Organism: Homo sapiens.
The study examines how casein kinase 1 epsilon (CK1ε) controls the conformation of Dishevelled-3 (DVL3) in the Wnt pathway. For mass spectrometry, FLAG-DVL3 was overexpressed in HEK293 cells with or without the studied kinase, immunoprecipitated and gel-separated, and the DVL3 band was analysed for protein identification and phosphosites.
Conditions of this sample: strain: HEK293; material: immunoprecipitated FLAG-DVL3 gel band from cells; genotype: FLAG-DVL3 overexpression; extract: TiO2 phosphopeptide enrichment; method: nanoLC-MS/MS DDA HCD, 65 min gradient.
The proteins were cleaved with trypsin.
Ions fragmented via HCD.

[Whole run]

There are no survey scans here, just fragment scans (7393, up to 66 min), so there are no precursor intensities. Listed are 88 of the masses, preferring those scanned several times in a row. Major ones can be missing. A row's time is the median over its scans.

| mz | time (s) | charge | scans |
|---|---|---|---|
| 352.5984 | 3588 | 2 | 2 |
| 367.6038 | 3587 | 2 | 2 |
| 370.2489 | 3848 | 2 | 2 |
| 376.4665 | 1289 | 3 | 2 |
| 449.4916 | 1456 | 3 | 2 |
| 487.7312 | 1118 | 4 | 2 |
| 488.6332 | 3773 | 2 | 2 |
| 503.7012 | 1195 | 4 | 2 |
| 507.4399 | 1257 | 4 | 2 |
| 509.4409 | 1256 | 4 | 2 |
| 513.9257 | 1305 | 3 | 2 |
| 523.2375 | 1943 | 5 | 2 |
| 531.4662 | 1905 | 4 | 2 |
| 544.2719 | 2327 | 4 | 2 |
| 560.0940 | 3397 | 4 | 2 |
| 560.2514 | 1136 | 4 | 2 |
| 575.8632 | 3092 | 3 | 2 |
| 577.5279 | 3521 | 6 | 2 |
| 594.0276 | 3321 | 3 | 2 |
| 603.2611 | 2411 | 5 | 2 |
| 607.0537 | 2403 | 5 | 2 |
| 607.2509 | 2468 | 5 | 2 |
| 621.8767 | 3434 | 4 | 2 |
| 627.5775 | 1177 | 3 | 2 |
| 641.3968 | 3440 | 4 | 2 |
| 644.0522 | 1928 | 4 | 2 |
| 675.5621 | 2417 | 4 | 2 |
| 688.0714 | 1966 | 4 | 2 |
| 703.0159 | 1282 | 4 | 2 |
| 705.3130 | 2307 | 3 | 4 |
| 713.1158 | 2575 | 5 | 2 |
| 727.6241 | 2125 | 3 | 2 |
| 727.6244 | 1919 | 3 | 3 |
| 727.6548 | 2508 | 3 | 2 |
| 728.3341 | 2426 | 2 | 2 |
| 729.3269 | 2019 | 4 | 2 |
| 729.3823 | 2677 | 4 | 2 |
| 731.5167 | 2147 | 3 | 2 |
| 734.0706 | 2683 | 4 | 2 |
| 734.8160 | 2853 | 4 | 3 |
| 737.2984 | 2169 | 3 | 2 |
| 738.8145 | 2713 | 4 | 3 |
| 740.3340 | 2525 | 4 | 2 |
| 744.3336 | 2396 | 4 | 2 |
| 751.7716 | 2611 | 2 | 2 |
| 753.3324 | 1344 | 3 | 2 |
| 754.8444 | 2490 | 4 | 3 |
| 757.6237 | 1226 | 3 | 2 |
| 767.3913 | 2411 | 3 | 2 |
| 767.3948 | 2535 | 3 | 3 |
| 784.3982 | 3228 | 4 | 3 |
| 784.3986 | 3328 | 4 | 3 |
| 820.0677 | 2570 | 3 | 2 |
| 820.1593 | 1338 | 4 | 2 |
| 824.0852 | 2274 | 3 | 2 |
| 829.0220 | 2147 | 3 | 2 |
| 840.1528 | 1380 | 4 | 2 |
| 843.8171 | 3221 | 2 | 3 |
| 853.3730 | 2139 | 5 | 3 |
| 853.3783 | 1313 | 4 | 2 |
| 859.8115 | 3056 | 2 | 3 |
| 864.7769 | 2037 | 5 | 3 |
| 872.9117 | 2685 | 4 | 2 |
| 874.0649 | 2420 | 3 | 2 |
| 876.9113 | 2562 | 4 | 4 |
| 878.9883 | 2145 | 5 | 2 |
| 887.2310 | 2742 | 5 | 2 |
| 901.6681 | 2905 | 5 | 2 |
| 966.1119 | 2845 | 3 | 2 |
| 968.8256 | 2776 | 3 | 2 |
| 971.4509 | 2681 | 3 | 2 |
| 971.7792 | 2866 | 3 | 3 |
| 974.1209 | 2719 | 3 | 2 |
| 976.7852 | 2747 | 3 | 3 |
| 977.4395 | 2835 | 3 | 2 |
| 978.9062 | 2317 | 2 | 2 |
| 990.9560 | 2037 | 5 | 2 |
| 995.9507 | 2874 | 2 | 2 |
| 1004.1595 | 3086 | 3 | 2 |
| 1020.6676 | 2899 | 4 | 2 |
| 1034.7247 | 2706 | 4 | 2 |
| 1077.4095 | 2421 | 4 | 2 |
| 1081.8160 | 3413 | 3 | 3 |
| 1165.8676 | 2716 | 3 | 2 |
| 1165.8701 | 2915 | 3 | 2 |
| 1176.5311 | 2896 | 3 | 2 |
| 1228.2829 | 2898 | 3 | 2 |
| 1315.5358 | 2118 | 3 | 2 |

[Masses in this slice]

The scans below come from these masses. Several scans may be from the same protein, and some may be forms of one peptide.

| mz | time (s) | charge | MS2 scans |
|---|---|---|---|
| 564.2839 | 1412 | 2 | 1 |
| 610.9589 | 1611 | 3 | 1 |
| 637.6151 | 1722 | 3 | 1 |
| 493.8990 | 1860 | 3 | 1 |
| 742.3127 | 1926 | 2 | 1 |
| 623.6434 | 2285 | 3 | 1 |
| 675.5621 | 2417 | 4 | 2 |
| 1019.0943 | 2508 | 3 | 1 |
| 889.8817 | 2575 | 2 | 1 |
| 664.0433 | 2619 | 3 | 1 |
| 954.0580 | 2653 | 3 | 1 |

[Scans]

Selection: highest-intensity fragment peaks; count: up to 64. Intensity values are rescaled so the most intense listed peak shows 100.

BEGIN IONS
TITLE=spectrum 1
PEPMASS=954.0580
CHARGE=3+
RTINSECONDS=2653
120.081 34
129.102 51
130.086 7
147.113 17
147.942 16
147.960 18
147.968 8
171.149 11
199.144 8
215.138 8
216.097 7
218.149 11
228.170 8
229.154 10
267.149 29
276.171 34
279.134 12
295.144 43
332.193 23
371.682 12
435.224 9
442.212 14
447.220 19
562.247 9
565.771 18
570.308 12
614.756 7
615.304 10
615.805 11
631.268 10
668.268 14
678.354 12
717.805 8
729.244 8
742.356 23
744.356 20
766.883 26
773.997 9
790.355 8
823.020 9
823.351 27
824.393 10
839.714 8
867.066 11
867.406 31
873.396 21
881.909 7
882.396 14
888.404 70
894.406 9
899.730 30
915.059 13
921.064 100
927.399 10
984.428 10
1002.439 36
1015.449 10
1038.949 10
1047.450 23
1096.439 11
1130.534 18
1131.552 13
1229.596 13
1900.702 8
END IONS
Best hit: FFFKS[+79.9663]M[+15.9949]DDDFGVVKEEIS[+79.9663]DDNAK as its M+1 isotope
Confidence: 0.99
Lower-ranked matches: n/a
Source protein: Segment polarity protein dishevelled homolog DVL-3 (DVL3, Q92997)
Peak assignments: F immonium = 120.08; y1-H2O = 129.10; y1-NH3 = 130.09; y1 = 147.11; internal VV-CO = 171.15; internal VV = 199.14; y2 = 218.15; internal VK = 228.17; a2 = 267.15; internal FK = 276.17; b2 = 295.14; y3 = 332.19; b3 = 442.21; y4 = 447.22; y5 = 562.25; y10-H3PO4^2 = 565.77; b4 = 570.31; y10^2 = 614.76; y11-H3PO4^2 = 615.30; y11-H3PO4^2 M+1 = 615.81; y6-H3PO4 = 631.27; b11-H3PO4^2 = 668.27; b12-H3PO4^2 = 717.81; y6 = 729.24; y7-H3PO4 = 744.36; y14-H3PO4^2 = 766.88; y15-H3PO4^2 = 824.39; y16-H3PO4^2 = 881.91; precursor-H3PO4^3 = 921.06; y9-H3PO4 = 1002.44; y19-H3PO4^2 = 1096.44; y10-H3PO4 = 1130.53; y11-H3PO4 = 1229.60

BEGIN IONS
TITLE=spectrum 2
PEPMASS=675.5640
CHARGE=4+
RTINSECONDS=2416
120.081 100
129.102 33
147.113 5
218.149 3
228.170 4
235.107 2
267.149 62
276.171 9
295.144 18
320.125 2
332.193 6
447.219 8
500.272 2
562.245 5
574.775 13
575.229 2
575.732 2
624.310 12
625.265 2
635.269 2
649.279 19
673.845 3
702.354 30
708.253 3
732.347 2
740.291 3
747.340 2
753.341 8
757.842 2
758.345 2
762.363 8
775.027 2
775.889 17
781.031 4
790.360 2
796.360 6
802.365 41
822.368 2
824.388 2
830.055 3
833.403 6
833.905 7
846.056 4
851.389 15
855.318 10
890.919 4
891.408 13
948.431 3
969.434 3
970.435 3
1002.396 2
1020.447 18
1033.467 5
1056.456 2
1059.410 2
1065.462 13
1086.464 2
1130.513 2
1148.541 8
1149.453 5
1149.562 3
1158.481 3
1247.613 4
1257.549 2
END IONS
Best hit: FFFKSM[+15.9949]DDDFGVVKEEISDDNAK
Confidence: 0.90
Lower-ranked matches: n/a
Source protein: Segment polarity protein dishevelled homolog DVL-3 (DVL3, Q92997)
Peak assignments: F immonium = 120.08; y1-H2O = 129.10; y1 = 147.11; y2 = 218.15; internal VK = 228.17; a2 = 267.15; internal FK = 276.17; b2 = 295.14; internal DFG = 320.13; y3 = 332.19; y4 = 447.22; internal KEEI = 500.27; y5 = 562.25; y10^2 = 574.78; b9^2 = 575.23; b9^2 M+1 = 575.73; y11^2 = 624.31; y6 = 649.28; y12^2 = 673.85; y13^2 = 702.35; y20^3 = 753.34; y7 = 762.36; y14^2 = 775.89; y21^3 = 802.37; y15^2 = 833.40; y15^2 M+1 = 833.91; y22^3 = 851.39; y16^2 = 890.92; y8 = 891.41; y17^2 = 948.43; b16^2 = 969.43; b8-CH4SO = 970.44; y9 = 1020.45; y19-CH4SO^2 = 1033.47; y19-H2O^2 = 1056.46; y19^2 = 1065.46; y10 = 1148.54; b9 = 1149.45; y11 = 1247.61

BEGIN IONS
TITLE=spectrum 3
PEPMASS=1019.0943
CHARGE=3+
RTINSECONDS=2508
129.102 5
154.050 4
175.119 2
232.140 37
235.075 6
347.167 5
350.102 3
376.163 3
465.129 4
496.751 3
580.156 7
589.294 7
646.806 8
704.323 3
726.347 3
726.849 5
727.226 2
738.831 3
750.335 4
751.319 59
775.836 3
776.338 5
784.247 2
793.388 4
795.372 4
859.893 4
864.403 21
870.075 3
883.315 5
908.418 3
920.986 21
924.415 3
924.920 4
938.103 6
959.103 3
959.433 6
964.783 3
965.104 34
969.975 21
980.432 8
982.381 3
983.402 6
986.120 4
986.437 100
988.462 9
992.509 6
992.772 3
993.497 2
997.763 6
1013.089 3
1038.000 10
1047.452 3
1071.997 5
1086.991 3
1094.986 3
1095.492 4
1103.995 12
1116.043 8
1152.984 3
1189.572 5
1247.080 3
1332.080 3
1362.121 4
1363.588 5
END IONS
Best hit: SM[+15.9949]DDDFGVVKEEIS[+79.9663]DDNAKLPC[+57.0215]FN[+0.9840]GR
Confidence: 0.90
Lower-ranked matches: n/a
Source protein: Segment polarity protein dishevelled homolog DVL-3 (DVL3, Q92997)
Peak assignments: y1 = 175.12; y2 = 232.14; b2 = 235.08; y3 = 347.17; b3 = 350.10; y6^2 = 376.16; b4 = 465.13; y8^2 = 496.75; b5 = 580.16; y10^2 = 589.29; y11^2 = 646.81; y12^2 = 704.32; b6 = 727.23; y13-H3PO4^2 = 738.83; y6 = 751.32; b14-H3PO4^2 = 775.84; b14-H3PO4^2 M+1 = 776.34; b7 = 784.25; y14-H3PO4^2 = 795.37; y15-H3PO4^2 = 859.89; y7 = 864.40; b8 = 883.32; y16-H3PO4^2 = 924.42; y16-H3PO4^2 M+1 = 924.92; b9 = 982.38; b18-H3PO4^2 = 983.40; precursor-H3PO4^3 = 986.44; y17-H3PO4^2 = 988.46; precursor-CH4SO^3 = 997.76; precursor-H2O^3 = 1013.09; y18-H3PO4^2 = 1038.00; b19-H3PO4^2 = 1047.45; y18^2 = 1086.99; b20-H3PO4^2 = 1104.00; y20-H3PO4^2 = 1116.04; b20^2 = 1152.98; y21-H3PO4^2 = 1189.57; y22-H3PO4^2 = 1247.08; y24-H3PO4^2 = 1362.12; b24-H3PO4^2 = 1363.59

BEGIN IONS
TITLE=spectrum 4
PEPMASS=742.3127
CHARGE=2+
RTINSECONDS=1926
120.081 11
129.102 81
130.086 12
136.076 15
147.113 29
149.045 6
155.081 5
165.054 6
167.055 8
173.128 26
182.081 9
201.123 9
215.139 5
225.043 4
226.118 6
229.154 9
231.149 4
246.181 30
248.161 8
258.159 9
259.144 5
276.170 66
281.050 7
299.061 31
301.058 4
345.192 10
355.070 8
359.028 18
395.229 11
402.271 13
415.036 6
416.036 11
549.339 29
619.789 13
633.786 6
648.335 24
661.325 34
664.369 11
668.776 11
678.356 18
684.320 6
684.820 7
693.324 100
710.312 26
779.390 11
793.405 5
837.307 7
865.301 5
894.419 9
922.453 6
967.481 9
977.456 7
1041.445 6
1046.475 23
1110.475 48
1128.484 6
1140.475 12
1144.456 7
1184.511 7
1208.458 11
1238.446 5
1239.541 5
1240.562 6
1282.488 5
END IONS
Best hit: FKS[+79.9663]M[+15.9949]DDDFGVVK
Confidence: 0.99
Lower-ranked matches: n/a
Source protein: Segment polarity protein dishevelled homolog DVL-3 (DVL3, Q92997)
Peak assignments: F immonium = 120.08; y1-H2O = 129.10; y1-NH3 = 130.09; y1 = 147.11; y2-NH3 = 229.15; y2 = 246.18; b2-H2O = 258.16; b2-NH3 = 259.14; b2 = 276.17; b3-H3PO4 = 345.19; y4 = 402.27; y5 = 549.34; y11-H3PO4^2 = 619.79; y6 = 664.37; y11^2 = 668.78; precursor-H3PO4^2 = 693.32; precursor-CH4SO^2 = 710.31; y7 = 779.39; b7-H3PO4 = 837.31; y8 = 894.42; y9-CH4SO = 977.46; y9 = 1041.45; y10-H3PO4 = 1110.48; b10-H3PO4 = 1140.48; y10-CH4SO = 1144.46; y10 = 1208.46; b10 = 1238.45; b11-H3PO4 = 1239.54

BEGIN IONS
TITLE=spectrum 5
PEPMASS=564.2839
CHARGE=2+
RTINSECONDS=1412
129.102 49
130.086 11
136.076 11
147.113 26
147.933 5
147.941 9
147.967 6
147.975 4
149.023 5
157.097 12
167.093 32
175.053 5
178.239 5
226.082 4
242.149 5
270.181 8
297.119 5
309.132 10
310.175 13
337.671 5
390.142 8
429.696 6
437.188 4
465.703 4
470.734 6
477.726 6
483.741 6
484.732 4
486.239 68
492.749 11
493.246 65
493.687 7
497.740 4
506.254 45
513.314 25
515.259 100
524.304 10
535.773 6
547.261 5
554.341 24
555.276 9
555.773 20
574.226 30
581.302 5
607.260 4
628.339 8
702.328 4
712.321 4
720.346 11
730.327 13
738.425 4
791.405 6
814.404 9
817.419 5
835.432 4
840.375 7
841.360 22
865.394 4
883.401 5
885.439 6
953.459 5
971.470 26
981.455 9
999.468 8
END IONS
Best hit: GVLQRPSY[+79.9663]K
Confidence: 0.99
Lower-ranked matches: n/a
Source protein: Segment polarity protein dishevelled homolog DVL-3 (DVL3, Q92997)
Peak assignments: a2 = 129.10; y1-NH3 = 130.09; Y immonium = 136.08; y1 = 147.11; b2 = 157.10; internal LQ = 242.15; b3 = 270.18; y2 = 390.14; y6^2 = 429.70; y7-NH3^2 = 477.73; y7^2 = 486.24; y8^2 = 535.77; b5 = 554.34; precursor-H2O^2 = 555.28; precursor-NH3^2 = 555.77; y4 = 574.23; y5-H2O = 712.32; y5 = 730.33; b7 = 738.43; y6-H2O = 840.38; y6-NH3 = 841.36; y7-H2O = 953.46; y7 = 971.47; b8 = 981.46

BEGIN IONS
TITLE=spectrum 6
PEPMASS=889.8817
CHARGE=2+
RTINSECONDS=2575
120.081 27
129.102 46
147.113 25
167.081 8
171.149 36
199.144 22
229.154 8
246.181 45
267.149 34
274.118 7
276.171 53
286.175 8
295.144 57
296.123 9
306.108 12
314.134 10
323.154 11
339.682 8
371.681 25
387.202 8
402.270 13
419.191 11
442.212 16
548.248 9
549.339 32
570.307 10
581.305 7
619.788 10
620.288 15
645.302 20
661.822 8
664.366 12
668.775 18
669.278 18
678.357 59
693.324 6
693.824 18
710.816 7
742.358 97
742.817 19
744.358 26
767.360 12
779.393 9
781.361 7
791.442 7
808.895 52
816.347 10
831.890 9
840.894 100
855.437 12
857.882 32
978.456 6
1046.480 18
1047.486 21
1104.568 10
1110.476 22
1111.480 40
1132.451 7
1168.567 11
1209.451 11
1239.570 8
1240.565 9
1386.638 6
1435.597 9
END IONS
Best hit: FFFKS[+79.9663]M[+15.9949]DDDFGVVK as its M+1 isotope
Confidence: 0.99
Lower-ranked matches: n/a
Source protein: Segment polarity protein dishevelled homolog DVL-3 (DVL3, Q92997)
Peak assignments: F immonium = 120.08; y1-H2O = 129.10; y1 = 147.11; y2-NH3 = 229.15; y2 = 246.18; a2 = 267.15; b2 = 295.14; y4 = 402.27; internal DFGV = 419.19; b3 = 442.21; y5 = 549.34; b4 = 570.31; y11-H3PO4^2 = 619.79; y11-H3PO4^2 M+1 = 620.29; y6 = 664.37; y11^2 = 668.78; y11^2 M+1 = 669.28; y12-H3PO4^2 = 693.32; y12-H3PO4^2 M+1 = 693.82; y7 = 779.39; y10-H3PO4 = 1110.48; y10-H3PO4 M+1 = 1111.48

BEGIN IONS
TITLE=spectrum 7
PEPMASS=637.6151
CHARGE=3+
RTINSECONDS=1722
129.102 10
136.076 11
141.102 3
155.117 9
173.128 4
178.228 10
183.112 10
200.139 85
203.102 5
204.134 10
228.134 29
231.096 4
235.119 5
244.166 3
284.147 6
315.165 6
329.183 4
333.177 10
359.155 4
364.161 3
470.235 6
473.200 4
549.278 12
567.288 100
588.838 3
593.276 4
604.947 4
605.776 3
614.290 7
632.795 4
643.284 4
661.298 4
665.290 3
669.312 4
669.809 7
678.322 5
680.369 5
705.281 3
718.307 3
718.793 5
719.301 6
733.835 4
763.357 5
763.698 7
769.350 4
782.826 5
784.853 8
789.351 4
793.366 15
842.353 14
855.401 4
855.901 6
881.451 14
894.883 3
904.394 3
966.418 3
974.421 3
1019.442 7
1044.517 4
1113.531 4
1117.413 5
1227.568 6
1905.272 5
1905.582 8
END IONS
Best hit: NLTEQNS[+79.9663]YSNIPHEGK
Confidence: 0.99
Lower-ranked matches: n/a
Source protein: Constitutive coactivator of PPAR-gamma-like protein 1 (FAM120A, Q9NZB2) (or a close relative)
Peak assignments: y1-H2O = 129.10; Y immonium = 136.08; a2 = 200.14; internal TE-CO = 203.10; y2 = 204.13; b2 = 228.13; internal TE = 231.10; internal PH = 235.12; y5^2 = 284.15; y3-H2O = 315.17; b3 = 329.18; y3 = 333.18; internal TEQ = 359.16; internal PHE = 364.16; y4 = 470.24; internal TEQN = 473.20; y5-H2O = 549.28; y5 = 567.29; precursor-H3PO4^3 = 604.95; y11-H3PO4^2 = 614.29; y12-H3PO4^2 = 678.32; y6 = 680.37; y12-H2O^2 = 718.31; y12-NH3^2 = 718.79; y12-NH3^2 M+1 = 719.30; b7-H3PO4 = 769.35; y13-H2O^2 = 782.83; y14-H3PO4^2 = 793.37; y14^2 = 842.35; y8 = 881.45; b9-H3PO4 = 1019.44; y9 = 1044.52; y10-H3PO4 = 1113.53; b9 = 1117.41; y11-H3PO4 = 1227.57

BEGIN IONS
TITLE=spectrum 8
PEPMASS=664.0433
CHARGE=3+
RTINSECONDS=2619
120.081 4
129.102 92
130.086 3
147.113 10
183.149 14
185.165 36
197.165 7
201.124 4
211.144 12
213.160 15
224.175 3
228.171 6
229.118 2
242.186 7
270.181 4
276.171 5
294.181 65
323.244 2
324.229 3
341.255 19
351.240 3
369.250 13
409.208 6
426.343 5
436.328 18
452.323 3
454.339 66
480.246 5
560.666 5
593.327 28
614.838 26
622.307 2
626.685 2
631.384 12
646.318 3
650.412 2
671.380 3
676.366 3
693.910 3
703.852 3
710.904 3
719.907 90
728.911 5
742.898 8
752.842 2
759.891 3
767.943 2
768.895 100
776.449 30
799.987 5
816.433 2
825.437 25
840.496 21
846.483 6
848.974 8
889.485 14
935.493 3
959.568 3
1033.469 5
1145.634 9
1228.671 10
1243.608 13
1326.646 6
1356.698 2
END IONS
Best hit: KLPRTFC[+57.0215]Q[+0.9840]LILDPIFK
Confidence: 0.30
Lower-ranked matches: n/a
Source protein: Elongation factor 2 (EEF2, P13639), if the peptide is right
Peak assignments: F immonium = 120.08; y1-H2O = 129.10; y1-NH3 = 130.09; y1 = 147.11; b2-H2O = 224.18; b2 = 242.19; y2-H2O = 276.17; y2 = 294.18; b14^2 = 848.97

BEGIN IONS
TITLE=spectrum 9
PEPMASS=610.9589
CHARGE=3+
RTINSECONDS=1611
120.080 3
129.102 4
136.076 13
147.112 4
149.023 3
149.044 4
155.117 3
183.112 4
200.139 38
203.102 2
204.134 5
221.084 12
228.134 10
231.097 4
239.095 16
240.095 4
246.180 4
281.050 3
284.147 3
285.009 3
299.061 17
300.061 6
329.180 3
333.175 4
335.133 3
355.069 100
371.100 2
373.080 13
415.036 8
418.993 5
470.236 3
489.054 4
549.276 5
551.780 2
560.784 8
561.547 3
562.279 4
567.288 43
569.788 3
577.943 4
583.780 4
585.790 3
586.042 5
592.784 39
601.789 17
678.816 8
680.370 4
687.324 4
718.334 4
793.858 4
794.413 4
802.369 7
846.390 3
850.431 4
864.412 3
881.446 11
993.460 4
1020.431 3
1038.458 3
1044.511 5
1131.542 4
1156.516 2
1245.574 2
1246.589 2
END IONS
Relative to scan 7, this peptide measures about 79.97 Da lighter. Shared peaks include that scan's y2, y3, y4, y5, y5^2, y6, y8 and y9. Moved by the same mass, divided by the ion's charge: scan 7's y14^2 to 802.37.
Best hit: NLTEQNSYSNIPHEGK
Confidence: 0.99
Lower-ranked matches: n/a
Source protein: Constitutive coactivator of PPAR-gamma-like protein 1 (FAM120A, Q9NZB2) (or a close relative)
Peak assignments: y1-H2O = 129.10; Y immonium = 136.08; y1 = 147.11; a2 = 200.14; y2 = 204.13; b2 = 228.13; y5^2 = 284.15; b3 = 329.18; y3 = 333.18; y4 = 470.24; y5-H2O = 549.28; y5 = 567.29; y12-NH3^2 = 678.82; y6 = 680.37; y12^2 = 687.32; y14-NH3^2 = 793.86; y7 = 794.41; y14^2 = 802.37; y8-NH3 = 864.41; y8 = 881.45; b9-NH3 = 1020.43; y9 = 1044.51; y10 = 1131.54; y11 = 1245.57

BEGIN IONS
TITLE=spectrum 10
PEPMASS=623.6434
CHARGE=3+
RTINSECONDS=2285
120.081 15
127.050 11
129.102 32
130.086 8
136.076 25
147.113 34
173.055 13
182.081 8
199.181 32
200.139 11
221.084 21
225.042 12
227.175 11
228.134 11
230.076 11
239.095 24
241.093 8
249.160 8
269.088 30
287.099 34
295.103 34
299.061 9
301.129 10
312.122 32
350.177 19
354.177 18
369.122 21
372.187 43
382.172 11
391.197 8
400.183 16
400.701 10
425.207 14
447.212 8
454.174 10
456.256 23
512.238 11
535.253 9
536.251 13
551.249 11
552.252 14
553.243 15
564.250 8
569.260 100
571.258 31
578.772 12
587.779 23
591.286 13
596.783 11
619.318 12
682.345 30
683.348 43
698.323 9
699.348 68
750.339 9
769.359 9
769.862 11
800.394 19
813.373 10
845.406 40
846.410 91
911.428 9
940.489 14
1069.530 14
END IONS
Best hit: IIYHLDGQETPY[+79.9663]LVK
Confidence: 0.90
Lower-ranked matches: n/a
Source protein: Segment polarity protein dishevelled homolog DVL-3 (DVL3, Q92997)
Peak assignments: y1-H2O = 129.10; y1-NH3 = 130.09; Y immonium = 136.08; y1 = 147.11; a2 = 199.18; b2 = 227.18; y5^2 = 350.18; y6^2 = 400.70; internal PY[+79.9663]L = 454.17; internal PY[+79.9663]LV = 553.24; y5 = 699.35; y6 = 800.39; y13-NH3^2 = 813.37; y7-H2O = 911.43; b8 = 940.49; b9 = 1069.53

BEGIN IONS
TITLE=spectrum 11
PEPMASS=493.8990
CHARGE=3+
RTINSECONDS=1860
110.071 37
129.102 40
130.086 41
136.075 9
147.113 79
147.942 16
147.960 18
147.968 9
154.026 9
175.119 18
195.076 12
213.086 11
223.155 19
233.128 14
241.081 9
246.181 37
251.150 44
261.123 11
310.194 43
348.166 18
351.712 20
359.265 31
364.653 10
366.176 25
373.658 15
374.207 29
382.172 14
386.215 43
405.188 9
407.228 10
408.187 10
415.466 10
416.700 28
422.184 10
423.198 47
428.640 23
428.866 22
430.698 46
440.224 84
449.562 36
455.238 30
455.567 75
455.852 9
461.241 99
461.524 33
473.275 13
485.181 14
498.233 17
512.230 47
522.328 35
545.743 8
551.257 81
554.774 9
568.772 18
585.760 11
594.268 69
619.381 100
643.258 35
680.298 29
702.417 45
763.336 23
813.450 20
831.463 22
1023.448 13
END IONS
Compared with scan 10, the neutral mass is about 389.23 Da lighter. The peaks in common include that scan's y1. Shifted by that mass: scan 10's b8 to 551.26 (b5 here), b9 to 680.30 (b6 here).
Best hit: HLDGQET[+79.9663]PYLVK
Confidence: 0.99
Lower-ranked matches: n/a
Source protein: Segment polarity protein dishevelled homolog DVL-3 (DVL3, Q92997)
Peak assignments: H immonium = 110.07; y1-H2O = 129.10; y1-NH3 = 130.09; Y immonium = 136.08; y1 = 147.11; a2 = 223.16; internal PY-CO = 233.13; y2 = 246.18; b2 = 251.15; internal PY = 261.12; y5^2 = 310.19; b3-H2O = 348.17; y6-H3PO4^2 = 351.71; y3 = 359.27; b3 = 366.18; internal PYL = 374.21; b7-H3PO4^2 = 382.17; b4-H2O = 405.19; b4 = 423.20; b8-H3PO4^2 = 430.70; precursor-H3PO4^3 = 461.24; internal PYLV = 473.28; b9-H3PO4^2 = 512.23; y4 = 522.33; b5 = 551.26; b10-H3PO4^2 = 568.77; y5 = 619.38; b6 = 680.30; y6-H3PO4 = 702.42; b7-H3PO4 = 763.34; y7-H3PO4 = 831.46; b9-H3PO4 = 1023.45

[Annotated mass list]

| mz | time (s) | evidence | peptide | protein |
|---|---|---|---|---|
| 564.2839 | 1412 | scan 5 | GVLQRPSY[+79.9663]K | DVL3 |
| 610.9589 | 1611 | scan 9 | NLTEQNSYSNIPHEGK | FAM120A (or a close relative) |
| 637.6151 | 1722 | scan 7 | NLTEQNS[+79.9663]YSNIPHEGK | FAM120A (or a close relative) |
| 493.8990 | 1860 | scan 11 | HLDGQET[+79.9663]PYLVK | DVL3 |
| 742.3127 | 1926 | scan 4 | FKS[+79.9663]M[+15.9949]DDDFGVVK | DVL3 |
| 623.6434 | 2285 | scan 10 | IIYHLDGQETPY[+79.9663]LVK | DVL3 |
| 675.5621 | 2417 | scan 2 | FFFKSM[+15.9949]DDDFGVVKEEISDDNAK | DVL3 |
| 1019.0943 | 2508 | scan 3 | SM[+15.9949]DDDFGVVKEEIS[+79.9663]DDNAKLPC[+57.0215]FN[+0.9840]GR | DVL3 |
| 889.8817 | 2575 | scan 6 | FFFKS[+79.9663]M[+15.9949]DDDFGVVK as its M+1 isotope | DVL3 |
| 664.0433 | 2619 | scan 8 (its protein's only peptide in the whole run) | KLPRTFC[+57.0215]Q[+0.9840]LILDPIFK (only a guess) | EEF2, if the peptide is right (rests on one peptide) |
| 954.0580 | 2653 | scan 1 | FFFKS[+79.9663]M[+15.9949]DDDFGVVKEEIS[+79.9663]DDNAK as its M+1 isotope | DVL3 |

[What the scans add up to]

- Scans 1, 2, 3, 4, 5, 6, 10 and 11: 7 peptides of Segment polarity protein dishevelled homolog DVL-3 (DVL3, Q92997). These scans cover residues 6-20 and 35-73 of its 716 residues.